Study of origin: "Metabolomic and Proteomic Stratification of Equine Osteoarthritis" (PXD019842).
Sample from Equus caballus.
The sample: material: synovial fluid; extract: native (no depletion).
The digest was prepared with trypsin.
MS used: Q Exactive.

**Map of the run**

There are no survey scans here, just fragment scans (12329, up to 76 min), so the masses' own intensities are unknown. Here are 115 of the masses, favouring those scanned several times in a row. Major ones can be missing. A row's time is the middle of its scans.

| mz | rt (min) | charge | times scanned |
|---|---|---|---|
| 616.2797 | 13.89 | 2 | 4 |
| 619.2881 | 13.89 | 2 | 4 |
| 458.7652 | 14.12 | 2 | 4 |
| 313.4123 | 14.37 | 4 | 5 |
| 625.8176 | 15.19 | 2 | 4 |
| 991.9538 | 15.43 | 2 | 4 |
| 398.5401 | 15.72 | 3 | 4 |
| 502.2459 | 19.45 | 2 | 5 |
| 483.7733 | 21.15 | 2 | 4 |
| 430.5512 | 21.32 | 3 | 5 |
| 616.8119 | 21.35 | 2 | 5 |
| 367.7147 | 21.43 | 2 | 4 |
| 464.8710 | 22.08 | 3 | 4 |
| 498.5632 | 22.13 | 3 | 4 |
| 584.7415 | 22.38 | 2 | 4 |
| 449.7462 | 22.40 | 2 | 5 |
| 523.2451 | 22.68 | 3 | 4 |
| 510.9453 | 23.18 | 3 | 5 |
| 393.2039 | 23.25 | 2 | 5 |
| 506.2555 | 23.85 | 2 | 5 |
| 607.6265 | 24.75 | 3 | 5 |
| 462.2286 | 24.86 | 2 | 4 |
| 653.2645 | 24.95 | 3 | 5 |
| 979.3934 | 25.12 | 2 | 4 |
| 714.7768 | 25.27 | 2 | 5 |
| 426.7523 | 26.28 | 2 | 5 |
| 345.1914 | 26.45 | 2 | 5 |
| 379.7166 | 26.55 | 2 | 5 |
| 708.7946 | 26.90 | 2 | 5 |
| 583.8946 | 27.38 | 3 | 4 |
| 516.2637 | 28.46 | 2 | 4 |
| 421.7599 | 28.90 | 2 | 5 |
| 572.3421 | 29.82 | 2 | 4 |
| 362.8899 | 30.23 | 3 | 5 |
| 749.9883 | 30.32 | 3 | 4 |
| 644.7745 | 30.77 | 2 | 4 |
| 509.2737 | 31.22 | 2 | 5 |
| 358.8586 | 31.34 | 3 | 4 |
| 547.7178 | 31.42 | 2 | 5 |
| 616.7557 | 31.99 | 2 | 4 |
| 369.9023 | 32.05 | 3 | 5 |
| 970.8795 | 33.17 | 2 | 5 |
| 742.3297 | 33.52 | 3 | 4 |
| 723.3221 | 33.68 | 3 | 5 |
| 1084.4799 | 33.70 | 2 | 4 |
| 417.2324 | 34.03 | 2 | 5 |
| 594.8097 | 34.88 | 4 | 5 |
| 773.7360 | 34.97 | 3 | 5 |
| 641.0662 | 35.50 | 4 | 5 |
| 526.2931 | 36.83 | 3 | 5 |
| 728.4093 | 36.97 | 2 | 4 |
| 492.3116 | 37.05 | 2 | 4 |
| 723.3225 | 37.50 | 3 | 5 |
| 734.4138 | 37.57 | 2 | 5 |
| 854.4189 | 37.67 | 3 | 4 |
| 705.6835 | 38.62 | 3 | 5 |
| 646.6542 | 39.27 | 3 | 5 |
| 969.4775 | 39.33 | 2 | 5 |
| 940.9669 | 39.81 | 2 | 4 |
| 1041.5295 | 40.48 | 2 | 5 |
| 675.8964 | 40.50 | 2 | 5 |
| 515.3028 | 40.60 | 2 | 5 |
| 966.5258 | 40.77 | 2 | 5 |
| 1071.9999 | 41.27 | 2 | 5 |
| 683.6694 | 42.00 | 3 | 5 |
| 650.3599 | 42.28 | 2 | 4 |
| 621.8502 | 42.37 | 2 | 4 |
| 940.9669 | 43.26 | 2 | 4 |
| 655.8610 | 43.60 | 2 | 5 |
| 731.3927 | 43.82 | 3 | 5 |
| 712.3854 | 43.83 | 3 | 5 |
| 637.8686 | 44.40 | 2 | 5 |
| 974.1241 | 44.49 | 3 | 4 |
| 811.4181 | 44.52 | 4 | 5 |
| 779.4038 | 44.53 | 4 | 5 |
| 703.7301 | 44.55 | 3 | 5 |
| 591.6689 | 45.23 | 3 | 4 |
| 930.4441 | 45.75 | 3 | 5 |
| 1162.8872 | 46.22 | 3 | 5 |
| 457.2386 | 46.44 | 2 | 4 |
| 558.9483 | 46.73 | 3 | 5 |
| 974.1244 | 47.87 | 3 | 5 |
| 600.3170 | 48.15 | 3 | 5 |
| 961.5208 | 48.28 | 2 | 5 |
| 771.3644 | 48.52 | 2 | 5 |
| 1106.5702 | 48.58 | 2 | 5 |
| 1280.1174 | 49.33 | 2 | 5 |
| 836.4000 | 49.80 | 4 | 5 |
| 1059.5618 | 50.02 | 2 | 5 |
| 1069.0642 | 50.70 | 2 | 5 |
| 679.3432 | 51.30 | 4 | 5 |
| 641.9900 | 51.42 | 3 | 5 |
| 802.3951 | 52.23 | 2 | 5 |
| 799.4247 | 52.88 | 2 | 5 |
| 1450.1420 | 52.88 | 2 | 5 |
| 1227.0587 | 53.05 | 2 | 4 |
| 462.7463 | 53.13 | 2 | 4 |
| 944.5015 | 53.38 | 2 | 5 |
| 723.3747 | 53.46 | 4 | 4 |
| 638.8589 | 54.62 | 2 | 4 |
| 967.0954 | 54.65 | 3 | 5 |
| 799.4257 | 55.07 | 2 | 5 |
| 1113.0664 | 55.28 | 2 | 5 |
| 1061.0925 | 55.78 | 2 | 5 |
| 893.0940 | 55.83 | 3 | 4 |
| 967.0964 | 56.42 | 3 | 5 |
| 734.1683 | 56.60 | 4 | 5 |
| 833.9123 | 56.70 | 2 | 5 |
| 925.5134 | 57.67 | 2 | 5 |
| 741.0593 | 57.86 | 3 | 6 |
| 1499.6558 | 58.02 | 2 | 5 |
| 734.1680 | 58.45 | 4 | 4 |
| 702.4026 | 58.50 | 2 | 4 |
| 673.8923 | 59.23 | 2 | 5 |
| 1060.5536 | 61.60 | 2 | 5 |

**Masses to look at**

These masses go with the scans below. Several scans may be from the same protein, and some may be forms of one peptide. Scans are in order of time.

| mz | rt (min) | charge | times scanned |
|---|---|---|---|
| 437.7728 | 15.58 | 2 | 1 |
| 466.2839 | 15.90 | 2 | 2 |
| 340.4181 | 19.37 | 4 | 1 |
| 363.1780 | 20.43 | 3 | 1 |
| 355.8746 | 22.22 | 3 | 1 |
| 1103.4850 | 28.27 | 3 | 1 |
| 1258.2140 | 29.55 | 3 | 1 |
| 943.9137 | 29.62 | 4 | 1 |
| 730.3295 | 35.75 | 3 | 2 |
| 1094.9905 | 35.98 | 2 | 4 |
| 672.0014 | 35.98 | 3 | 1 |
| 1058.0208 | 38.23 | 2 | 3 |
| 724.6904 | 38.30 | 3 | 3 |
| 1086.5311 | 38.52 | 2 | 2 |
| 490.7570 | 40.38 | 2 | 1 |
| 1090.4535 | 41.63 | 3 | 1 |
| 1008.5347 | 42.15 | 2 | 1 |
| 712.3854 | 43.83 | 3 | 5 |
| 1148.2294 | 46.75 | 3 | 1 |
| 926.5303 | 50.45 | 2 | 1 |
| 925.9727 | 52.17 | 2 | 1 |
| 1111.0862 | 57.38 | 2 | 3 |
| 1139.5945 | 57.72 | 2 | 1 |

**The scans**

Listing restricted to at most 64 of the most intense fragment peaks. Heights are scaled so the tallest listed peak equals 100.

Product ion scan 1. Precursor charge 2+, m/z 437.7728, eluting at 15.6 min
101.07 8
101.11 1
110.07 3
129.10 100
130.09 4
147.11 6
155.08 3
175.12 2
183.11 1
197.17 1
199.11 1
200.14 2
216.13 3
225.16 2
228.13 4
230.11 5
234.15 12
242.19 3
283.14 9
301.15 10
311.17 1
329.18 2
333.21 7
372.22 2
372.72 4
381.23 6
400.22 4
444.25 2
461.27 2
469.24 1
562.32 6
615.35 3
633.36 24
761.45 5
Explained peaks:
| m/z | ion |
|---|---|
| 147.11 | y(1) |
| 234.15 | y(2) |
| 333.21 | y(3) |
| 461.27 | y(4) |
| 562.32 | y(5) |
| 633.36 | y(6) |
| 761.45 | y(7) |
| 381.23 | y(7) 2+ |
| 242.19 | b(2) |
| 129.10 | y(1)-H2O |
| 130.09 | y(1)-NH3 |
| 216.13 | y(2)-H2O |
| 444.25 | y(4)-NH3 |
| 615.35 | y(6)-H2O |
| 372.22 | y(7)-H2O 2+ |
| 372.72 | y(7)-NH3 2+ |
| 225.16 | b(2)-NH3 |
| 283.14 | int(ATQ-H2O) |
| 301.15 | int(ATQ) |
| 311.17 | int(TQV-H2O) |
| 329.18 | int(TQV) |
| 400.22 | int(ATQV) |
| 101.07 | immonium Q |
| 101.11 | immonium K |
Leading candidate: LKATQVSK (99%)

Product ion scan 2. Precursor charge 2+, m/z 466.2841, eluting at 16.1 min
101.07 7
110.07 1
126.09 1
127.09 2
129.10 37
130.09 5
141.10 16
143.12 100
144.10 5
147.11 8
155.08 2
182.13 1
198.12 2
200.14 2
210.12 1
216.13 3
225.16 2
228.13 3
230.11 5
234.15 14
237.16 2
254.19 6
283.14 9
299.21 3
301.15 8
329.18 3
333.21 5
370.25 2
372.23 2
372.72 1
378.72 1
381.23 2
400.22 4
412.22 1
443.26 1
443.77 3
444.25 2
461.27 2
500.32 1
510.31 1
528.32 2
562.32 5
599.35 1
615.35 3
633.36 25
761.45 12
Against scan 1, the neutral mass is about 57.02 Da heavier. The peaks in common include scan 1's y(1), y(2), y(3), y(4), y(5), y(6), y(7) and y(7) 2+. Moved by the same mass: that scan's b(2) to 299.21.
Explained peaks:
| m/z | ion |
|---|---|
| 147.11 | y(1) |
| 234.15 | y(2) |
| 333.21 | y(3) |
| 461.27 | y(4) |
| 562.32 | y(5) |
| 633.36 | y(6) |
| 761.45 | y(7) |
| 381.23 | y(7) 2+ |
| 299.21 | b(2) |
| 370.25 | b(3) |
| 599.35 | b(5) |
| 129.10 | y(1)-H2O |
| 130.09 | y(1)-NH3 |
| 216.13 | y(2)-H2O |
| 443.26 | y(4)-H2O |
| 444.25 | y(4)-NH3 |
| 615.35 | y(6)-H2O |
| 372.23 | y(7)-H2O 2+ |
| 372.72 | y(7)-NH3 2+ |
| 143.12 | a(1) |
| 200.14 | int(KA) |
| 228.13 | int(QV) |
| 230.11 | int(TQ) |
| 283.14 | int(ATQ-H2O) |
| 301.15 | int(ATQ) |
| 329.18 | int(TQV) |
| 400.22 | int(ATQV) |
| 101.07 | immonium Q |
Leading candidate: [+57.0215]-LKATQVSK (90%)

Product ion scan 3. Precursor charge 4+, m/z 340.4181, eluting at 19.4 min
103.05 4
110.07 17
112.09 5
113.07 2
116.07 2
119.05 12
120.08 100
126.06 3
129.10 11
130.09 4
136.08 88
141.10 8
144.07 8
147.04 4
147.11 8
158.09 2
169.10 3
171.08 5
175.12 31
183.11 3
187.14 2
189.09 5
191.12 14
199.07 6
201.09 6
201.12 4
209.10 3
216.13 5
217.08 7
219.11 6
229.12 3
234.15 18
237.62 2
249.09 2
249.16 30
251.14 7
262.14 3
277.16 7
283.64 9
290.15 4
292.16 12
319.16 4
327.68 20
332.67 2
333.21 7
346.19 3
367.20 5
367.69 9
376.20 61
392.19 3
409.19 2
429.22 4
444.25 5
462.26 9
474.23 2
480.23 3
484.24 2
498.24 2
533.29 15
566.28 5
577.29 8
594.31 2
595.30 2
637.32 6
Explained peaks:
| m/z | ion |
|---|---|
| 175.12 | y(1) |
| 290.15 | y(2) |
| 292.16 | y(4) 2+ |
| 327.68 | y(5) 2+ |
| 376.20 | y(6) 2+ |
| 251.14 | y(6) 3+ |
| 484.24 | y(8) 2+ |
| 277.16 | b(2) |
| 392.19 | b(3) |
| 158.09 | y(1)-NH3 |
| 429.22 | y(3)-NH3 |
| 566.28 | y(4)-NH3 |
| 283.64 | y(4)-NH3 2+ |
| 637.32 | y(5)-NH3 |
| 319.16 | y(5)-NH3 2+ |
| 367.20 | y(6)-H2O 2+ |
| 367.69 | y(6)-NH3 2+ |
| 249.16 | a(2) |
| 141.10 | int(PA-CO) |
| 169.10 | int(PA) |
| 189.09 | int(DT-CO) |
| 199.07 | int(DT-H2O) |
| 201.12 | int(ID-CO) |
| 209.10 | int(AH) |
| 217.08 | int(DT) |
| 229.12 | int(ID) |
| 409.19 | int(HRD) |
| 462.26 | int(PAHR) |
| 480.23 | int(AHRD) |
| 577.29 | int(PAHRD) |
| 110.07 | immonium H |
| 112.09 | immonium R-NH3 |
| 136.08 | immonium Y |
Leading candidate: YIDTDPAHRDR (99%)

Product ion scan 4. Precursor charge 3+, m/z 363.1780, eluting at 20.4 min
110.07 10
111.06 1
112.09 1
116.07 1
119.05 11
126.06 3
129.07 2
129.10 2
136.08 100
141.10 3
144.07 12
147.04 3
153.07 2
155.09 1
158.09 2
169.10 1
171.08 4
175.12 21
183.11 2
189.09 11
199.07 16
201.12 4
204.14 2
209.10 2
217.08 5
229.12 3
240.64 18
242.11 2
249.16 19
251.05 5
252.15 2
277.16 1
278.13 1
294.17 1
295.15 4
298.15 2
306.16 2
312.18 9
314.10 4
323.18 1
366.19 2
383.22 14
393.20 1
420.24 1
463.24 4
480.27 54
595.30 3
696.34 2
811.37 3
Relative to scan 3, this peptide measures about 271.13 Da lighter. The peaks in common include that scan's b(2) and y(1). Shifted by that mass, divided by the ion's charge: scan 3's y(6) 2+ to 240.64 (y(4) 2+ here).
Explained peaks:
| m/z | ion |
|---|---|
| 175.12 | y(1) |
| 312.18 | y(2) |
| 383.22 | y(3) |
| 480.27 | y(4) |
| 240.64 | y(4) 2+ |
| 595.30 | y(5) |
| 298.15 | y(5) 2+ |
| 696.34 | y(6) |
| 811.37 | y(7) |
| 277.16 | b(2) |
| 158.09 | y(1)-NH3 |
| 294.17 | y(2)-H2O |
| 295.15 | y(2)-NH3 |
| 366.19 | y(3)-NH3 |
| 463.24 | y(4)-NH3 |
| 249.16 | a(2) |
| 141.10 | int(PA-CO) |
| 169.10 | int(PA) |
| 189.09 | int(DT-CO) |
| 199.07 | int(DT-H2O) |
| 201.12 | int(ID-CO) |
| 209.10 | int(AH) |
| 217.08 | int(DT) |
| 229.12 | int(ID) |
| 306.16 | int(PAH) |
| 110.07 | immonium H |
| 112.09 | immonium R-NH3 |
| 136.08 | immonium Y |
Leading candidate: YIDTDPAHR (99%)

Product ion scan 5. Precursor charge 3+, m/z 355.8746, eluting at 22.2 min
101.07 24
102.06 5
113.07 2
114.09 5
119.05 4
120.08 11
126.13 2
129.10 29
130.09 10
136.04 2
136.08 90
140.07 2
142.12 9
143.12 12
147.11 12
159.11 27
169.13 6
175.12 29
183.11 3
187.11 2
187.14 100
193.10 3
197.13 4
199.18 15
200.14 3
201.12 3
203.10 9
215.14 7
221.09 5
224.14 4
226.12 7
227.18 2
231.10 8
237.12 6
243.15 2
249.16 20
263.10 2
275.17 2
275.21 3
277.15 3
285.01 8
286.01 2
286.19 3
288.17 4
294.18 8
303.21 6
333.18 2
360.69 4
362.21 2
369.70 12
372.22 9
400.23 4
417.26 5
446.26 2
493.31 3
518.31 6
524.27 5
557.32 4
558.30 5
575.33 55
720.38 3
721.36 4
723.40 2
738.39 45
Explained peaks:
| m/z | ion |
|---|---|
| 175.12 | y(1) |
| 303.21 | y(2) |
| 417.26 | y(3) |
| 518.31 | y(4) |
| 575.33 | y(5) |
| 288.17 | y(5) 2+ |
| 738.39 | y(6) |
| 369.70 | y(6) 2+ |
| 215.14 | b(2) |
| 286.19 | y(2)-NH3 |
| 400.23 | y(3)-NH3 |
| 557.32 | y(5)-H2O |
| 558.30 | y(5)-NH3 |
| 720.38 | y(6)-H2O |
| 721.36 | y(6)-NH3 |
| 360.69 | y(6)-H2O 2+ |
| 197.13 | b(2)-H2O |
| 187.14 | a(2) |
| 193.10 | int(YG-CO) |
| 199.18 | int(LI-CO) |
| 221.09 | int(YG) |
| 227.18 | int(LI) |
| 243.15 | int(NK) |
| 249.16 | int(IY-CO) |
| 277.15 | int(IY) |
| 136.08 | immonium Y |
Leading candidate: TLIYGTNKR (99%)

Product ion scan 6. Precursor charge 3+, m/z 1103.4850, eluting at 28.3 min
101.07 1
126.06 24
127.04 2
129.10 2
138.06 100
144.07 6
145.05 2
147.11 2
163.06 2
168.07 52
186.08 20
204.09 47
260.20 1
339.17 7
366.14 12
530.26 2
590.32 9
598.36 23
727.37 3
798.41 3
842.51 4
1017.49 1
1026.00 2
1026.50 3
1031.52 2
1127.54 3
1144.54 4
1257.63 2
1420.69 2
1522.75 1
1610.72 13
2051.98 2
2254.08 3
Explained peaks:
| m/z | ion |
|---|---|
| 147.11 | y(1) |
| 590.32 | y(6) |
| 727.37 | y(7) |
| 798.41 | y(8) |
| 1144.54 | y(11) |
| 1257.63 | y(12) |
| 1420.69 | y(13) |
| 530.26 | b(5) |
| 129.10 | y(1)-H2O |
| 138.06 | oxonium HexNAc fragment |
| 144.07 | oxonium HexNAc fragment |
| 168.07 | oxonium HexNAc-2H2O |
| 186.08 | oxonium HexNAc-H2O |
| 204.09 | oxonium HexNAc |
| 366.14 | oxonium HexHexNAc |
| 1026.00 | Y0 2+ |
| 1127.54 | Y1 2+ |
| 2254.08 | Y1 |
| 101.07 | immonium Q |
| 1026.50 | Y0 2+ M+1 |
Leading candidate: SSLN[+1257.4494]QTYIC[+57.0215]SVAHPASSTK (90%)

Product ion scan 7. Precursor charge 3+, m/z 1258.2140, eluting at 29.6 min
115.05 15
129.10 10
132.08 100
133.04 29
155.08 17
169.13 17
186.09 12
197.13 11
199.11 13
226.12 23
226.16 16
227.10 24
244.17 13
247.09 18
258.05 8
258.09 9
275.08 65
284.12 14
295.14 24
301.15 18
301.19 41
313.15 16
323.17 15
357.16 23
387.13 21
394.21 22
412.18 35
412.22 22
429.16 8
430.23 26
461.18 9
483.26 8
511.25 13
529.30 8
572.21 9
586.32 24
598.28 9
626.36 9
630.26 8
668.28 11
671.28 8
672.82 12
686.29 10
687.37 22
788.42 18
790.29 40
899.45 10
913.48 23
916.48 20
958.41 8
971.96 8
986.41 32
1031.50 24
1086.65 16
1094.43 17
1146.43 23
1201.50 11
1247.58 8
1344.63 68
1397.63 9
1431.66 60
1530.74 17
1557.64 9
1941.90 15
Explained peaks:
| m/z | ion |
|---|---|
| 244.17 | y(2) |
| 301.19 | y(3) |
| 430.23 | y(4) |
| 529.30 | y(5) |
| 586.32 | y(6) |
| 687.37 | y(7) |
| 788.42 | y(8) |
| 916.48 | y(9) |
| 1031.50 | y(10) |
| 1247.58 | y(12) |
| 1344.63 | y(13) |
| 672.82 | y(13) 2+ |
| 1431.66 | y(14) |
| 1530.74 | y(15) |
| 1941.90 | y(19) |
| 275.08 | b(2) |
| 686.29 | b(7) |
| 129.10 | y(1)-H2O |
| 226.16 | y(2)-H2O |
| 412.22 | y(4)-H2O |
| 899.45 | y(9)-NH3 |
| 258.05 | b(2)-NH3 |
| 668.28 | b(7)-H2O |
| 247.09 | a(2) |
| 155.08 | int(PG) |
| 169.13 | int(VP-CO) |
| 186.09 | int(GQ) |
| 197.13 | int(VP) |
| 199.11 | int(PT) |
| 226.12 | int(PGA) |
| 227.10 | int(PE) |
| 258.09 | int(C[+57.0215]P) |
| 284.12 | int(PEG) |
| 313.15 | int(PGAS) |
| 357.16 | int(C[+57.0215]PV) |
| 387.13 | int(C[+57.0215]PE) |
| 412.18 | int(PEGQ) |
| 429.16 | int(PTDD) |
| 511.25 | int(PEGQV) |
| 598.28 | int(PEGQVS) |
| 630.26 | int(PKDEC[+57.0215]) |
| 790.29 | int(PKDEC[+57.0215]C[+57.0215]) |
| 133.04 | immonium C(cam) |
Leading candidate: NC[+57.0215]PGASVPKDEC[+57.0215]C[+57.0215]PVC[+57.0215]PEGQVSPTDDQTTGVEGPK (99%)

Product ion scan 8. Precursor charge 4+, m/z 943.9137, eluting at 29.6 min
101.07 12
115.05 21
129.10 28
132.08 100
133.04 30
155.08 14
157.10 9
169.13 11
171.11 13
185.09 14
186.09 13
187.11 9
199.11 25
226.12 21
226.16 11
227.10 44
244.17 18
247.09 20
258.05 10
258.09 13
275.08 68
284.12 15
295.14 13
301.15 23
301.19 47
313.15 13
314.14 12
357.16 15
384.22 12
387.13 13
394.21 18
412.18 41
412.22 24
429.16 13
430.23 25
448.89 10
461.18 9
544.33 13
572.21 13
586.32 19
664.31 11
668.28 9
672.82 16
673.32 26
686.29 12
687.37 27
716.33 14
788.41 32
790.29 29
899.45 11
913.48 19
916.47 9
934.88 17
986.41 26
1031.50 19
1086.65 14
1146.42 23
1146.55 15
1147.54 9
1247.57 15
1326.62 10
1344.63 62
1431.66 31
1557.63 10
The same neutral mass as scan 7, in a different charge state and at about the same time. Shared peaks include scan 7's y(7), y(8), y(9), y(10), y(12), y(13), y(13) 2+ and y(14).
Explained peaks:
| m/z | ion |
|---|---|
| 244.17 | y(2) |
| 301.19 | y(3) |
| 430.23 | y(4) |
| 586.32 | y(6) |
| 687.37 | y(7) |
| 788.41 | y(8) |
| 916.47 | y(9) |
| 1031.50 | y(10) |
| 1247.57 | y(12) |
| 1344.63 | y(13) |
| 672.82 | y(13) 2+ |
| 1431.66 | y(14) |
| 716.33 | y(14) 2+ |
| 275.08 | b(2) |
| 686.29 | b(7) |
| 129.10 | y(1)-H2O |
| 226.16 | y(2)-H2O |
| 412.22 | y(4)-H2O |
| 899.45 | y(9)-NH3 |
| 1326.62 | y(13)-H2O |
| 258.05 | b(2)-NH3 |
| 668.28 | b(7)-H2O |
| 247.09 | a(2) |
| 155.08 | int(PG) |
| 157.10 | int(GV) |
| 171.11 | int(PT-CO) |
| 185.09 | int(SP) |
| 186.09 | int(GQ) |
| 187.11 | int(SV) |
| 199.11 | int(PT) |
| 226.12 | int(PGA) |
| 227.10 | int(PE) |
| 258.09 | int(C[+57.0215]P) |
| 284.12 | int(PEG) |
| 313.15 | int(PGAS) |
| 314.14 | int(PTD) |
| 357.16 | int(C[+57.0215]PV) |
| 387.13 | int(C[+57.0215]PE) |
| 412.18 | int(PEGQ) |
| 429.16 | int(PTDD) |
| 790.29 | int(PKDEC[+57.0215]C[+57.0215]) |
| 101.07 | immonium Q |
| 133.04 | immonium C(cam) |
| 673.32 | y(13) 2+ M+1 |
Leading candidate: NC[+57.0215]PGASVPKDEC[+57.0215]C[+57.0215]PVC[+57.0215]PEGQVSPTDDQTTGVEGPK (90%)

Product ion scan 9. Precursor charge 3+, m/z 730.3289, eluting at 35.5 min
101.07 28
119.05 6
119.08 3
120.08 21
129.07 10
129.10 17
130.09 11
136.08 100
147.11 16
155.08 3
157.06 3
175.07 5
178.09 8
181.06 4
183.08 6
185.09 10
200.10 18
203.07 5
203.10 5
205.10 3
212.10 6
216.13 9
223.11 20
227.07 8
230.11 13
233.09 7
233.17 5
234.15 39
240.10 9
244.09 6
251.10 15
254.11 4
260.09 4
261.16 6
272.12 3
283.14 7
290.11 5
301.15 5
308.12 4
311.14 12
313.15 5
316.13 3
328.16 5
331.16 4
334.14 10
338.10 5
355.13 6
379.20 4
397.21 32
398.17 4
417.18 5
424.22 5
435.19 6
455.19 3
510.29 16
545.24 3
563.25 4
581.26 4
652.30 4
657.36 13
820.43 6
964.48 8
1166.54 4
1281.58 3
Explained peaks:
| m/z | ion |
|---|---|
| 147.11 | y(1) |
| 234.15 | y(2) |
| 397.21 | y(3) |
| 510.29 | y(4) |
| 657.36 | y(5) |
| 820.43 | y(6) |
| 964.48 | y(8) |
| 1166.54 | y(10) |
| 1281.58 | y(11) |
| 251.10 | b(2) |
| 581.26 | b(5) |
| 652.30 | b(6) |
| 129.10 | y(1)-H2O |
| 130.09 | y(1)-NH3 |
| 216.13 | y(2)-H2O |
| 379.20 | y(3)-H2O |
| 233.09 | b(2)-H2O |
| 334.14 | b(3)-H2O |
| 435.19 | b(4)-H2O |
| 563.25 | b(5)-H2O |
| 223.11 | a(2) |
| 175.07 | int(DS-CO) |
| 185.09 | int(TT-H2O) |
| 200.10 | int(QA) |
| 203.07 | int(DS) |
| 203.10 | int(TT) |
| 212.10 | int(TQ-H2O) |
| 230.11 | int(TQ) |
| 233.17 | int(FL-CO) |
| 244.09 | int(QD) |
| 260.09 | int(SDG) |
| 261.16 | int(FL) |
| 283.14 | int(YF-CO) |
| 290.11 | int(GSY-H2O) |
| 301.15 | int(TQA) |
| 308.12 | int(GSY) |
| 311.14 | int(YF) |
| 313.15 | int(TTQ-H2O) |
| 328.16 | int(QAQ) |
| 331.16 | int(TTQ) |
| 398.17 | int(SYF) |
| 424.22 | int(YFL) |
| 455.19 | int(GSYF) |
| 101.07 | immonium Q |
| 120.08 | immonium F |
| 136.08 | immonium Y |
Leading candidate: YSTTQAQQDSDGSYFLYSK (99%)

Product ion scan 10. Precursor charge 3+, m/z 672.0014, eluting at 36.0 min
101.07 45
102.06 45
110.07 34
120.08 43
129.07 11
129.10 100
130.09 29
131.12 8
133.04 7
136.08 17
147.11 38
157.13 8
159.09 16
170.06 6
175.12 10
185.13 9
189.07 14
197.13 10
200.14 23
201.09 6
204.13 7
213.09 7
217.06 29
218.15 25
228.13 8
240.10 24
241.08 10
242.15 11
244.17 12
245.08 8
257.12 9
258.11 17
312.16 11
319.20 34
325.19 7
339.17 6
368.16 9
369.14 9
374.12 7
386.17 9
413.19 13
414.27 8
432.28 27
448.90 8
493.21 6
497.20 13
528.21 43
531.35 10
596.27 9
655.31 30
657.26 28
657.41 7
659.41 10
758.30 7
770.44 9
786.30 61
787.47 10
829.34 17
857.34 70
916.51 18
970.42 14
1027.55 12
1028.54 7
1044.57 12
Explained peaks:
| m/z | ion |
|---|---|
| 147.11 | y(1) |
| 218.15 | y(2) |
| 319.20 | y(3) |
| 432.28 | y(4) |
| 531.35 | y(5) |
| 659.41 | y(6) |
| 787.47 | y(7) |
| 916.51 | y(8) |
| 1044.57 | y(9) |
| 217.06 | b(2) |
| 413.19 | b(4) |
| 528.21 | b(5) |
| 657.26 | b(6) |
| 786.30 | b(7) |
| 857.34 | b(8) |
| 970.42 | b(9) |
| 129.10 | y(1)-H2O |
| 130.09 | y(1)-NH3 |
| 200.14 | y(2)-H2O |
| 414.27 | y(4)-H2O |
| 770.44 | y(7)-NH3 |
| 1027.55 | y(9)-NH3 |
| 189.07 | a(2) |
| 758.30 | a(7) |
| 829.34 | a(8) |
| 157.13 | int(AL-CO) |
| 185.13 | int(AL) |
| 197.13 | int(PV) |
| 201.09 | int(EA) |
| 228.13 | int(QV) |
| 240.10 | int(QE-H2O) |
| 242.15 | int(LQ) |
| 245.08 | int(DE) |
| 257.12 | int(QQ) |
| 258.11 | int(QE) |
| 312.16 | int(PVD) |
| 368.16 | int(QEQ-H2O) |
| 374.12 | int(DEE) |
| 386.17 | int(QEQ) |
| 101.07 | immonium Q |
| 102.06 | immonium E |
Leading candidate: M[+15.9949]S[-18.0106]PVDEEALQEQQVLTAK (65%) / M[+15.9949]SPVD[-18.0106]EEALQEQQVLTAK (20%) / something unlisted (15%)
The site of the modification is ambiguous.

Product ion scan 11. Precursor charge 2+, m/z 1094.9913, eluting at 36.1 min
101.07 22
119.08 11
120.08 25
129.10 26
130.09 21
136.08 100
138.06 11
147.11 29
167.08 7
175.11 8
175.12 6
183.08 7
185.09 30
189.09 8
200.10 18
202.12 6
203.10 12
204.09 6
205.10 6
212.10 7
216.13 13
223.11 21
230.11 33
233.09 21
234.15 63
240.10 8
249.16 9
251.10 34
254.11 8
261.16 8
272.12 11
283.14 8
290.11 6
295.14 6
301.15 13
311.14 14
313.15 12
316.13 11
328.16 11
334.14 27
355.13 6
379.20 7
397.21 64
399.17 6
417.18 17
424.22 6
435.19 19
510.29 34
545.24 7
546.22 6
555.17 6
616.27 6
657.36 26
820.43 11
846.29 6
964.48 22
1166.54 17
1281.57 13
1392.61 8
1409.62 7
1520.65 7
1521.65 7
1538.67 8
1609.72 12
Same neutral mass as scan 9, at another charge. Shared peaks include that scan's y(2), y(3), y(4), y(5), y(6), y(8), y(10) and y(11).
Explained peaks:
| m/z | ion |
|---|---|
| 147.11 | y(1) |
| 234.15 | y(2) |
| 397.21 | y(3) |
| 510.29 | y(4) |
| 657.36 | y(5) |
| 820.43 | y(6) |
| 964.48 | y(8) |
| 1166.54 | y(10) |
| 1281.57 | y(11) |
| 1409.62 | y(12) |
| 251.10 | b(2) |
| 129.10 | y(1)-H2O |
| 130.09 | y(1)-NH3 |
| 216.13 | y(2)-H2O |
| 379.20 | y(3)-H2O |
| 1392.61 | y(12)-NH3 |
| 1520.65 | y(13)-NH3 |
| 233.09 | b(2)-H2O |
| 334.14 | b(3)-H2O |
| 435.19 | b(4)-H2O |
| 223.11 | a(2) |
| 175.11 | int(TT-CO) |
| 185.09 | int(TT-H2O) |
| 189.09 | int(ST) |
| 200.10 | int(QA) |
| 202.12 | int(TQ-CO) |
| 203.10 | int(TT) |
| 212.10 | int(TQ-H2O) |
| 230.11 | int(TQ) |
| 261.16 | int(FL) |
| 283.14 | int(TQA-H2O) |
| 301.15 | int(TQA) |
| 328.16 | int(QAQ) |
| 424.22 | int(YFL) |
| 101.07 | immonium Q |
| 120.08 | immonium F |
| 136.08 | immonium Y |
| 1521.65 | y(13)-NH3 M+1 |
Leading candidate: YSTTQAQQDSDGSYFLYSK (99%)

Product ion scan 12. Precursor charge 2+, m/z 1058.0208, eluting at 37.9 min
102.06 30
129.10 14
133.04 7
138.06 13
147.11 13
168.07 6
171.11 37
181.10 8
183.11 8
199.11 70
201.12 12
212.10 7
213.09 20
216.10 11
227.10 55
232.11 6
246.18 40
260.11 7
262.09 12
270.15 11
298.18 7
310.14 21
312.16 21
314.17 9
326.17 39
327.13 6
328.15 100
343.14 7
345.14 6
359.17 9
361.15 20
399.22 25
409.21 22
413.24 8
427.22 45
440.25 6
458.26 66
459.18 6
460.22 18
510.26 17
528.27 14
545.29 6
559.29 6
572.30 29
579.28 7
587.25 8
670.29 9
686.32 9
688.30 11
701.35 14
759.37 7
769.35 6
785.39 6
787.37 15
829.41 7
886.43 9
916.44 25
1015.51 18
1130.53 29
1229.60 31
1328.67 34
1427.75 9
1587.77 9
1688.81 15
Explained peaks:
| m/z | ion |
|---|---|
| 147.11 | y(1) |
| 246.18 | y(2) |
| 458.26 | y(4) |
| 572.30 | y(5) |
| 701.35 | y(6) |
| 829.41 | y(7) |
| 916.44 | y(8) |
| 1015.51 | y(9) |
| 1130.53 | y(10) |
| 1229.60 | y(11) |
| 1328.67 | y(12) |
| 1427.75 | y(13) |
| 1587.77 | y(14) |
| 1688.81 | y(15) |
| 199.11 | b(2) |
| 328.15 | b(3) |
| 427.22 | b(4) |
| 528.27 | b(5) |
| 688.30 | b(6) |
| 787.37 | b(7) |
| 886.43 | b(8) |
| 129.10 | y(1)-H2O |
| 440.25 | y(4)-H2O |
| 785.39 | y(14)-H2O 2+ |
| 181.10 | b(2)-H2O |
| 310.14 | b(3)-H2O |
| 409.21 | b(4)-H2O |
| 510.26 | b(5)-H2O |
| 670.29 | b(6)-H2O |
| 769.35 | b(7)-H2O |
| 171.11 | a(2) |
| 399.22 | a(4) |
| 759.37 | a(7) |
| 183.11 | int(VT-H2O) |
| 201.12 | int(VT) |
| 212.10 | int(NP) |
| 213.09 | int(PD) |
| 216.10 | int(SQ) |
| 227.10 | int(PE) |
| 232.11 | int(C[+57.0215]V-CO) |
| 260.11 | int(C[+57.0215]V) |
| 262.09 | int(TC[+57.0215]) |
| 312.16 | int(PDV) |
| 314.17 | int(VVD) |
| 326.17 | int(PEV) |
| 327.13 | int(NPD) |
| 343.14 | int(VTC[+57.0215]-H2O) |
| 345.14 | int(SQE) |
| 359.17 | int(C[+57.0215]VV) |
| 361.15 | int(VTC[+57.0215]) |
| 413.24 | int(VVVD) |
| 459.18 | int(SQEN) |
| 460.22 | int(VTC[+57.0215]V) |
| 587.25 | int(PEVTC[+57.0215]) |
| 686.32 | int(PEVTC[+57.0215]V) |
| 102.06 | immonium E |
| 133.04 | immonium C(cam) |
Leading candidate: TPEVTC[+57.0215]VVVDVSQENPDVK (99%)

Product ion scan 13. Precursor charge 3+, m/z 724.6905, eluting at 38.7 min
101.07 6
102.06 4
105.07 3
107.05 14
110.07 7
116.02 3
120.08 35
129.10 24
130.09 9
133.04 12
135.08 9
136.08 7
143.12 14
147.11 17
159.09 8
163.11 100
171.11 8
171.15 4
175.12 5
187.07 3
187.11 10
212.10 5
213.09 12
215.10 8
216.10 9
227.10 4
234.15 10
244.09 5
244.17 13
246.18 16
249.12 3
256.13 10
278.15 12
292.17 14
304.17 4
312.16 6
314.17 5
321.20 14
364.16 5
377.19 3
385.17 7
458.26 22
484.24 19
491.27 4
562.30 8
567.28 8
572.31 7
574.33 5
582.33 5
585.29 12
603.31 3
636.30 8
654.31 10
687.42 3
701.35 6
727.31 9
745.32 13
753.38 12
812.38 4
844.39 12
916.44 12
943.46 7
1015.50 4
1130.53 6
Relative to scan 12, this peptide measures about 57.02 Da heavier. Shared peaks include that scan's y(1), y(2), y(4), y(5), y(6), y(8), y(9) and y(10). Moved by the same mass: scan 12's b(2) to 256.13, b(3) to 385.17, b(4) to 484.24, b(5) to 585.29, b(6) to 745.32.
Explained peaks:
| m/z | ion |
|---|---|
| 147.11 | y(1) |
| 246.18 | y(2) |
| 458.26 | y(4) |
| 572.31 | y(5) |
| 701.35 | y(6) |
| 916.44 | y(8) |
| 1015.50 | y(9) |
| 1130.53 | y(10) |
| 256.13 | b(2) |
| 385.17 | b(3) |
| 484.24 | b(4) |
| 585.29 | b(5) |
| 745.32 | b(6) |
| 844.39 | b(7) |
| 943.46 | b(8) |
| 129.10 | y(1)-H2O |
| 130.09 | y(1)-NH3 |
| 812.38 | y(7)-NH3 |
| 567.28 | b(5)-H2O |
| 727.31 | b(6)-H2O |
| 312.16 | int(PDV) |
| 314.17 | int(VVD) |
| 101.07 | immonium Q |
| 102.06 | immonium E |
| 133.04 | immonium C(cam) |
Leading candidate: [+57.0215]-TPEVTC[+57.0215]VVVDVSQENPDVK (70%) / something unlisted (30%)

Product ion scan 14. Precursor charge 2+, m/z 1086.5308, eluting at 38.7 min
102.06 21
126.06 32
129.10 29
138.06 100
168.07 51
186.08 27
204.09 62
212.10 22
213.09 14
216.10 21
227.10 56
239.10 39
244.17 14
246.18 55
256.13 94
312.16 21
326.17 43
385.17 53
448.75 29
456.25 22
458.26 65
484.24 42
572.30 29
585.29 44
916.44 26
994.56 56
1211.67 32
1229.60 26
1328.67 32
Against scan 12, this peptide measures about 57.02 Da heavier. Shared peaks include that scan's y(2), y(4), y(5), y(8), y(11) and y(12). Shifted by that mass: that scan's b(2) to 256.13, b(3) to 385.17, b(4) to 484.24, b(5) to 585.29.
Explained peaks:
| m/z | ion |
|---|---|
| 246.18 | y(2) |
| 458.26 | y(4) |
| 572.30 | y(5) |
| 916.44 | y(8) |
| 1229.60 | y(11) |
| 1328.67 | y(12) |
| 256.13 | b(2) |
| 385.17 | b(3) |
| 484.24 | b(4) |
| 585.29 | b(5) |
| 129.10 | y(1)-H2O |
| 456.25 | a(4) |
| 212.10 | int(NP) |
| 213.09 | int(PD) |
| 216.10 | int(SQ) |
| 227.10 | int(PE) |
| 312.16 | int(PDV) |
| 326.17 | int(PEV) |
| 102.06 | immonium E |
Leading candidate: [+57.0215]-TPEVTC[+57.0215]VVVDVSQENPDVK (75%) / something unlisted (25%)

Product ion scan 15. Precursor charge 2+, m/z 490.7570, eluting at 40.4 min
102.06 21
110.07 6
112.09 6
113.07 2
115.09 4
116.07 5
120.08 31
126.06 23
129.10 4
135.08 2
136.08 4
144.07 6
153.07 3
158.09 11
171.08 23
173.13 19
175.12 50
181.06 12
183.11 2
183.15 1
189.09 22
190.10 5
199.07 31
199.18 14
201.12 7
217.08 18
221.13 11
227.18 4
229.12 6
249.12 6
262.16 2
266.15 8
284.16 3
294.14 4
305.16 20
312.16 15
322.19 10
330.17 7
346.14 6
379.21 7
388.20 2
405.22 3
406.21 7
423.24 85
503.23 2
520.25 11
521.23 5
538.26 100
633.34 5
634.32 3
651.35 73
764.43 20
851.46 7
Explained peaks:
| m/z | ion |
|---|---|
| 175.12 | y(1) |
| 322.19 | y(2) |
| 423.24 | y(3) |
| 538.26 | y(4) |
| 651.35 | y(5) |
| 764.43 | y(6) |
| 851.46 | y(7) |
| 217.08 | b(2) |
| 330.17 | b(3) |
| 158.09 | y(1)-NH3 |
| 305.16 | y(2)-NH3 |
| 405.22 | y(3)-H2O |
| 406.21 | y(3)-NH3 |
| 520.25 | y(4)-H2O |
| 521.23 | y(4)-NH3 |
| 633.34 | y(5)-H2O |
| 634.32 | y(5)-NH3 |
| 199.07 | b(2)-H2O |
| 312.16 | b(3)-H2O |
| 102.06 | a(1) |
| 189.09 | a(2) |
| 173.13 | int(SL-CO) |
| 183.11 | int(SL-H2O) |
| 199.18 | int(LL-CO) |
| 201.12 | int(SL) |
| 221.13 | int(TF-CO) |
| 227.18 | int(LL) |
| 229.12 | int(LD) |
| 249.12 | int(TF) |
| 112.09 | immonium R-NH3 |
| 120.08 | immonium F |
Leading candidate: ESLLDTFR (99%)

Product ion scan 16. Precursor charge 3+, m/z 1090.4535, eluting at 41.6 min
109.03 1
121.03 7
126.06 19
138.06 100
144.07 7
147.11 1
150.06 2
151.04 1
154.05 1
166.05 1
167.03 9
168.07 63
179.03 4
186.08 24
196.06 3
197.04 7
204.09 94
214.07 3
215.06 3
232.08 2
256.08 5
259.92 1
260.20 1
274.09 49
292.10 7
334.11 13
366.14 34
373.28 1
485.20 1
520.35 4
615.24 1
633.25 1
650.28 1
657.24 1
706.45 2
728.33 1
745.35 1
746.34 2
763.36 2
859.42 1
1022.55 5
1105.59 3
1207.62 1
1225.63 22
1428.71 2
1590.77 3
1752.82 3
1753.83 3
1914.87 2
Explained peaks: nothing assigned
Leading candidate: unassigned

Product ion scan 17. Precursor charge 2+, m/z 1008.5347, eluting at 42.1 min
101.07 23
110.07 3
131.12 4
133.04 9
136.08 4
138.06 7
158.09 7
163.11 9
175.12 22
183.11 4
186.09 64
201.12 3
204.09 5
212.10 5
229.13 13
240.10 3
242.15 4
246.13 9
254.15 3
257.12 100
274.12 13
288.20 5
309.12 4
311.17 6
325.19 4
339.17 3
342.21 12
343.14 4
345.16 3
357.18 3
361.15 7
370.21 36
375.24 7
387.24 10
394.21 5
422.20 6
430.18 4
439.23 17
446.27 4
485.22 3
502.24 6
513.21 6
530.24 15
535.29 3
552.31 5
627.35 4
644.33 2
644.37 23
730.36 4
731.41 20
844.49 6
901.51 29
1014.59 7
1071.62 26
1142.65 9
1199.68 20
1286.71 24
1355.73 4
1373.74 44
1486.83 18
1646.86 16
Explained peaks:
| m/z | ion |
|---|---|
| 175.12 | y(1) |
| 288.20 | y(2) |
| 375.24 | y(3) |
| 446.27 | y(4) |
| 644.37 | y(6) |
| 731.41 | y(7) |
| 844.49 | y(8) |
| 901.51 | y(9) |
| 1014.59 | y(10) |
| 1071.62 | y(11) |
| 1142.65 | y(12) |
| 1199.68 | y(13) |
| 1286.71 | y(14) |
| 1373.74 | y(15) |
| 1486.83 | y(16) |
| 1646.86 | y(17) |
| 186.09 | b(2) |
| 257.12 | b(3) |
| 370.21 | b(4) |
| 530.24 | b(5) |
| 730.36 | b(7) |
| 627.35 | y(6)-NH3 |
| 1355.73 | y(15)-H2O |
| 101.07 | a(1) |
| 158.09 | a(2) |
| 229.13 | a(3) |
| 342.21 | a(4) |
| 502.24 | a(5) |
| 183.11 | int(LS-H2O) |
| 201.12 | int(LS) |
| 242.15 | int(GAL) |
| 246.13 | int(LC[+57.0215]-CO) |
| 274.12 | int(LC[+57.0215]) |
| 343.14 | int(C[+57.0215]LS-H2O) |
| 345.16 | int(ALC[+57.0215]) |
| 357.18 | int(SPTA) |
| 361.15 | int(C[+57.0215]LS) |
| 133.04 | immonium C(cam) |
Leading candidate: [+57.0215]-AGALC[+57.0215]LSSGAGLGLSPTASLR (75%) / something unlisted (25%)

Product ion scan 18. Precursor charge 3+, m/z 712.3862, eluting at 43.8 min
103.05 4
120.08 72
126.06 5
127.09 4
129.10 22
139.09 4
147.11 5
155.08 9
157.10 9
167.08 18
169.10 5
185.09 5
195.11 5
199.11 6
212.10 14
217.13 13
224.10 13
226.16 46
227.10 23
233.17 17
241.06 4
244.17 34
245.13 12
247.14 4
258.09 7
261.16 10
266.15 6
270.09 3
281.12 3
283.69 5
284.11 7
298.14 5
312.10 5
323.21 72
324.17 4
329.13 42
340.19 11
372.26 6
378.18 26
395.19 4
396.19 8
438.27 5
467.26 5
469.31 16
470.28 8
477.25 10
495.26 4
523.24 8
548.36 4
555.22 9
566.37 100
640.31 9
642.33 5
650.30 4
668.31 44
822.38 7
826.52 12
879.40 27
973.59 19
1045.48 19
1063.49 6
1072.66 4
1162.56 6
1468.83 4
Explained peaks:
| m/z | ion |
|---|---|
| 147.11 | y(1) |
| 244.17 | y(2) |
| 372.26 | y(3) |
| 469.31 | y(4) |
| 566.37 | y(5) |
| 283.69 | y(5) 2+ |
| 826.52 | y(7) |
| 973.59 | y(8) |
| 1072.66 | y(9) |
| 258.09 | b(2) |
| 329.13 | b(3) |
| 555.22 | b(5) |
| 668.31 | b(6) |
| 822.38 | b(8) |
| 879.40 | b(9) |
| 1063.49 | b(11) |
| 1162.56 | b(12) |
| 129.10 | y(1)-H2O |
| 226.16 | y(2)-H2O |
| 650.30 | b(6)-H2O |
| 1045.48 | b(11)-H2O |
| 640.31 | a(6) |
| 127.09 | int(PG-CO) |
| 155.08 | int(PG) |
| 157.10 | int(PS-CO) |
| 167.08 | int(PS-H2O) |
| 169.10 | int(PA) |
| 185.09 | int(PS) |
| 195.11 | int(PP) |
| 199.11 | int(PE-CO) |
| 212.10 | int(PGG) |
| 217.13 | int(FP-CO) |
| 227.10 | int(PE) |
| 233.17 | int(FI-CO) |
| 245.13 | int(FP) |
| 247.14 | int(VF) |
| 261.16 | int(FI) |
| 266.15 | int(PAP) |
| 298.14 | int(APE) |
| 323.21 | int(PPK) |
| 340.19 | int(PEL) |
| 395.19 | int(PAPE) |
| 396.19 | int(PGGPS) |
| 470.28 | int(FPPK) |
| 495.26 | int(PGGPSV) |
| 120.08 | immonium F |
Leading candidate: C[+57.0215]PAPELPGGPSVFIFPPKPK (99%)

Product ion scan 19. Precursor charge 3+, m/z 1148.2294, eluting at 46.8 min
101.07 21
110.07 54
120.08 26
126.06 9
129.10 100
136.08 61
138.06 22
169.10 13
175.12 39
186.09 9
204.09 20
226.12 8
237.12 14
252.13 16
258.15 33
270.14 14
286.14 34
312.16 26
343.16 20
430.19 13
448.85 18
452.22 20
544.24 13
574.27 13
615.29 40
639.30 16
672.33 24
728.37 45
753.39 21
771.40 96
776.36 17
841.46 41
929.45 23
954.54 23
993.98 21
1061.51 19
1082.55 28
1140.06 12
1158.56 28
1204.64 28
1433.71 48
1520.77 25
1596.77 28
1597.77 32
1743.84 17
Explained peaks:
| m/z | ion |
|---|---|
| 175.12 | y(1) |
| 452.22 | y(3) |
| 615.29 | y(4) |
| 728.37 | y(5) |
| 841.46 | y(6) |
| 954.54 | y(7) |
| 1204.64 | y(9) |
| 1433.71 | y(12) |
| 1596.77 | y(13) |
| 1743.84 | y(14) |
| 286.14 | b(2) |
| 343.16 | b(3) |
| 430.19 | b(4) |
| 544.24 | b(5) |
| 672.33 | b(6) |
| 771.40 | b(7) |
| 1082.55 | b(10) |
| 753.39 | b(7)-H2O |
| 129.10 | a(1) |
| 258.15 | a(2) |
| 169.10 | int(PA) |
| 186.09 | int(GQ) |
| 252.13 | int(PAT-H2O) |
| 270.14 | int(PAT) |
| 312.16 | int(PVD) |
| 101.07 | immonium Q |
| 120.08 | immonium F |
| 136.08 | immonium Y |
| 1597.77 | y(13) M+1 |
Leading candidate: [+57.0215]-VEGSNKVPVDPATYGQFYGGDSYIILYNYR (70%) / something unlisted (30%)

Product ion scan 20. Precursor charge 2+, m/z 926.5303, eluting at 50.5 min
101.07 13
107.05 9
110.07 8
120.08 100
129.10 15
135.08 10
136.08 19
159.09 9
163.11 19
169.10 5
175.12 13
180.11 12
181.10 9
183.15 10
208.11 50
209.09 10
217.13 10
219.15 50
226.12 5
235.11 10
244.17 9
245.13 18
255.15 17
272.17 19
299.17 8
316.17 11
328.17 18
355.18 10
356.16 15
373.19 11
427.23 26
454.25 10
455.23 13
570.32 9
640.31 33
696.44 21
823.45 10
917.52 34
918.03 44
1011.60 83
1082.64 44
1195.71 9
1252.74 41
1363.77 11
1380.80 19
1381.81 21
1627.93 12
Explained peaks:
| m/z | ion |
|---|---|
| 175.12 | y(1) |
| 272.17 | y(2) |
| 696.44 | y(6) |
| 1011.60 | y(9) |
| 1082.64 | y(10) |
| 1195.71 | y(11) |
| 1252.74 | y(12) |
| 1380.80 | y(13) |
| 226.12 | b(2) |
| 373.19 | b(3) |
| 255.15 | y(2)-NH3 |
| 1363.77 | y(13)-NH3 |
| 208.11 | b(2)-H2O |
| 209.09 | b(2)-NH3 |
| 355.18 | b(3)-H2O |
| 356.16 | b(3)-NH3 |
| 454.25 | b(4)-H2O |
| 455.23 | b(4)-NH3 |
| 640.31 | b(6)-NH3 |
| 823.45 | b(8)-H2O |
| 101.07 | a(1) |
| 917.52 | prec-H2O 2+ |
| 169.10 | int(AP) |
| 217.13 | int(PF-CO) |
| 245.13 | int(PF) |
| 299.17 | int(QGL) |
| 316.17 | int(APF) |
| 120.08 | immonium F |
| 918.03 | prec-H2O 2+ M+1 |
| 1381.81 | y(13) M+1 |
Leading candidate: QPFVQGLAPFAPITLPR (99%)

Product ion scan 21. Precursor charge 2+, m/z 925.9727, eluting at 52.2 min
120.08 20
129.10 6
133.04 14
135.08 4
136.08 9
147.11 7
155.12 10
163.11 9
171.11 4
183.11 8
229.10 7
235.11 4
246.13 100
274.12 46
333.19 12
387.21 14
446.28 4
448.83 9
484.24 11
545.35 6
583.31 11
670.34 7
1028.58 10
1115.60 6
Explained peaks:
| m/z | ion |
|---|---|
| 147.11 | y(1) |
| 333.19 | y(2) |
| 446.28 | y(3) |
| 545.35 | y(4) |
| 1028.58 | y(9) |
| 1115.60 | y(10) |
| 274.12 | b(2) |
| 387.21 | b(3) |
| 129.10 | y(1)-H2O |
| 133.04 | a(1) |
| 246.13 | a(2) |
| 171.11 | int(GL) |
| 235.11 | int(FS) |
| 484.24 | int(PSGLE) |
| 583.31 | int(PSGLEV) |
| 120.08 | immonium F |
Leading candidate: C[+57.0215]LISDFSPSGLEVIWK (99%)

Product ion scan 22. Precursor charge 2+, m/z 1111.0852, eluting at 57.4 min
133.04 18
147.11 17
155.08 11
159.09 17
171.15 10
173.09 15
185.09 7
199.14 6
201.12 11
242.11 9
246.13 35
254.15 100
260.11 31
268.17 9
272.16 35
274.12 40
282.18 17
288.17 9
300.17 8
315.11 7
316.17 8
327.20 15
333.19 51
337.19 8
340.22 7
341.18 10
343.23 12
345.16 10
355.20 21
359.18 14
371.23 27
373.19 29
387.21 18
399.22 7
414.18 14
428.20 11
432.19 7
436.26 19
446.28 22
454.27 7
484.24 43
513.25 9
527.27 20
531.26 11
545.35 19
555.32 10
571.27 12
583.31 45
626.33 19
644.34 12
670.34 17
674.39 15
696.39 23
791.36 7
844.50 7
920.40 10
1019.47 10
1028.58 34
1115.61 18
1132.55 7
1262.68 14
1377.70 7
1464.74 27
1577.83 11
Against scan 21, this peptide measures about 370.22 Da heavier. Shared peaks include scan 21's y(1), y(2), y(3), y(4), y(9) and y(10). Shifted by that mass: that scan's b(2) to 644.34 (b(6) here).
Explained peaks:
| m/z | ion |
|---|---|
| 147.11 | y(1) |
| 333.19 | y(2) |
| 446.28 | y(3) |
| 545.35 | y(4) |
| 674.39 | y(5) |
| 844.50 | y(7) |
| 1028.58 | y(9) |
| 1115.61 | y(10) |
| 1262.68 | y(11) |
| 1377.70 | y(12) |
| 1464.74 | y(13) |
| 1577.83 | y(14) |
| 173.09 | b(2) |
| 272.16 | b(3) |
| 371.23 | b(4) |
| 531.26 | b(5) |
| 644.34 | b(6) |
| 316.17 | y(2)-NH3 |
| 155.08 | b(2)-H2O |
| 254.15 | b(3)-H2O |
| 513.25 | b(5)-H2O |
| 626.33 | b(6)-H2O |
| 343.23 | a(4) |
| 171.15 | int(VV-CO) |
| 185.09 | int(SP) |
| 199.14 | int(VV) |
| 201.12 | int(TV) |
| 242.11 | int(PSG) |
| 246.13 | int(C[+57.0215]L-CO) |
| 260.11 | int(VC[+57.0215]) |
| 274.12 | int(C[+57.0215]L) |
| 300.17 | int(IW) |
| 355.20 | int(PSGL) |
| 359.18 | int(VVC[+57.0215]) |
| 373.19 | int(VC[+57.0215]L) |
| 387.21 | int(C[+57.0215]LI) |
| 399.22 | int(GLEV) |
| 484.24 | int(PSGLE) |
| 583.31 | int(PSGLEV) |
| 133.04 | immonium C(cam) |
| 159.09 | immonium W |
Leading candidate: ATVVC[+57.0215]LISDFSPSGLEVIWK (99%)

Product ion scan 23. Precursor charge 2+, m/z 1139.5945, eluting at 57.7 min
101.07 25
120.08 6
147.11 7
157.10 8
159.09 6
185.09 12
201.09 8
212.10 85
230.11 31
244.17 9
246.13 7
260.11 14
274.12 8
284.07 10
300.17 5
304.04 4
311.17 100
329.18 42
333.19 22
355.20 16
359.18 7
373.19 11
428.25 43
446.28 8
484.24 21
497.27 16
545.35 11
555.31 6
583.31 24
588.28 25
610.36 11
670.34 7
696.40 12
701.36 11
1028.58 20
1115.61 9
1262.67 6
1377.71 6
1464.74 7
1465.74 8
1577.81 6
Relative to scan 22, this peptide measures about 57.02 Da heavier. Shared peaks include scan 22's y(2), y(3), y(4), y(9), y(10), y(11), y(12) and y(13). Moved by the same mass: scan 22's b(2) to 230.11, b(3) to 329.18, b(4) to 428.25, b(5) to 588.28, b(6) to 701.36.
Explained peaks:
| m/z | ion |
|---|---|
| 147.11 | y(1) |
| 333.19 | y(2) |
| 446.28 | y(3) |
| 545.35 | y(4) |
| 1028.58 | y(9) |
| 1115.61 | y(10) |
| 1262.67 | y(11) |
| 1377.71 | y(12) |
| 1464.74 | y(13) |
| 230.11 | b(2) |
| 329.18 | b(3) |
| 428.25 | b(4) |
| 588.28 | b(5) |
| 701.36 | b(6) |
| 212.10 | b(2)-H2O |
| 311.17 | b(3)-H2O |
| 101.07 | a(1) |
| 157.10 | int(SP-CO) |
| 185.09 | int(SP) |
| 246.13 | int(C[+57.0215]L-CO) |
| 260.11 | int(VC[+57.0215]) |
| 274.12 | int(C[+57.0215]L) |
| 300.17 | int(IW) |
| 355.20 | int(PSGL) |
| 359.18 | int(VVC[+57.0215]) |
| 373.19 | int(VC[+57.0215]L) |
| 484.24 | int(PSGLE) |
| 583.31 | int(PSGLEV) |
| 120.08 | immonium F |
| 159.09 | immonium W |
| 1465.74 | y(13) M+1 |
Leading candidate: [+57.0215]-ATVVC[+57.0215]LISDFSPSGLEVIWK (75%) / something unlisted (25%)

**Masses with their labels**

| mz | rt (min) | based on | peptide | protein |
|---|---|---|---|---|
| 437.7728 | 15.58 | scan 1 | LKATQVSK | GSN |
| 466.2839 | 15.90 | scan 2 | [+57.0215]-LKATQVSK | GSN |
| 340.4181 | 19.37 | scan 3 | YIDTDPAHRDR | GSN |
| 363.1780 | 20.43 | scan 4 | YIDTDPAHR | GSN |
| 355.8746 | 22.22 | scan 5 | TLIYGTNKR | a variant or close relative of IGL |
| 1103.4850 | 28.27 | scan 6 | SSLN[+1257.4494]QTYIC[+57.0215]SVAHPASSTK | IGHM |
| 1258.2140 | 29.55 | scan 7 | NC[+57.0215]PGASVPKDEC[+57.0215]C[+57.0215]PVC[+57.0215]PEGQVSPTDDQTTGVEGPK | COL1A1 |
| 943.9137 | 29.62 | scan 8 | NC[+57.0215]PGASVPKDEC[+57.0215]C[+57.0215]PVC[+57.0215]PEGQVSPTDDQTTGVEGPK | COL1A1 |
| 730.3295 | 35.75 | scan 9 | YSTTQAQQDSDGSYFLYSK | IGHM |
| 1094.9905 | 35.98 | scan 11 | YSTTQAQQDSDGSYFLYSK | IGHM |
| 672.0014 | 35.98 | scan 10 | M[+15.9949]S[-18.0106]PVDEEALQEQQVLTAK (site uncertain) | AGT |
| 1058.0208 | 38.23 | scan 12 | TPEVTC[+57.0215]VVVDVSQENPDVK | IGHM |
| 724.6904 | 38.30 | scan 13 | [+57.0215]-TPEVTC[+57.0215]VVVDVSQENPDVK (uncertain) | IGHM, if the peptide is right |
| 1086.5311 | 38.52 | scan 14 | [+57.0215]-TPEVTC[+57.0215]VVVDVSQENPDVK (uncertain) | IGHM, if the peptide is right |
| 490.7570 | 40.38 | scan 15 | ESLLDTFR | AMBP |
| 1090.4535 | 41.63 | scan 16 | not assigned | - |
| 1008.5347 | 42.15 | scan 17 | [+57.0215]-AGALC[+57.0215]LSSGAGLGLSPTASLR (uncertain) | A2M, if the peptide is right |
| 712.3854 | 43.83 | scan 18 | C[+57.0215]PAPELPGGPSVFIFPPKPK | IGHM |
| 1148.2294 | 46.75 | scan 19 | [+57.0215]-VEGSNKVPVDPATYGQFYGGDSYIILYNYR (uncertain) | GSN, if the peptide is right |
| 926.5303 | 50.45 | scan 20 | QPFVQGLAPFAPITLPR | AGT |
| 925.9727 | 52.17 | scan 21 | C[+57.0215]LISDFSPSGLEVIWK | IGL |
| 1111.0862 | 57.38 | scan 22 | ATVVC[+57.0215]LISDFSPSGLEVIWK | IGL |
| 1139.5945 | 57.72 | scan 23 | [+57.0215]-ATVVC[+57.0215]LISDFSPSGLEVIWK (uncertain) | IGL, if the peptide is right |

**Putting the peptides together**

- Scans 1, 2, 3 and 4: 3 peptides of Gelsolin (GSN, Q28372). These scans cover residues 187-194 and 679-689 of its 731 residues. Scan 19 may belong here too.
- Scans 5, 21 and 22: 3 peptides of Immmunoglobulin lambda light chain variable region (IGL, A0A0A1E6K4) or of its close relatives. Scan 23 may belong here too.
- Scans 6 and 18: 2 peptides of Immunoglobulin heavy constant mu (IGHM, H9GZQ9). These scans cover residues 203-221 and 236-255 of its 525 residues.
- Scans 9, 11 and 12: 2 peptides of Immunoglobulin heavy constant mu (IGHM, A0A3Q2I9S7). These scans cover residues 172-190 and 309-327 of its 453 residues. Scans 13 and 14 may belong here too.
- Scans 10 and 20: 2 peptides of Angiotensinogen (AGT, F6W4R2). These scans cover residues 92-109 and 236-252 of its 499 residues.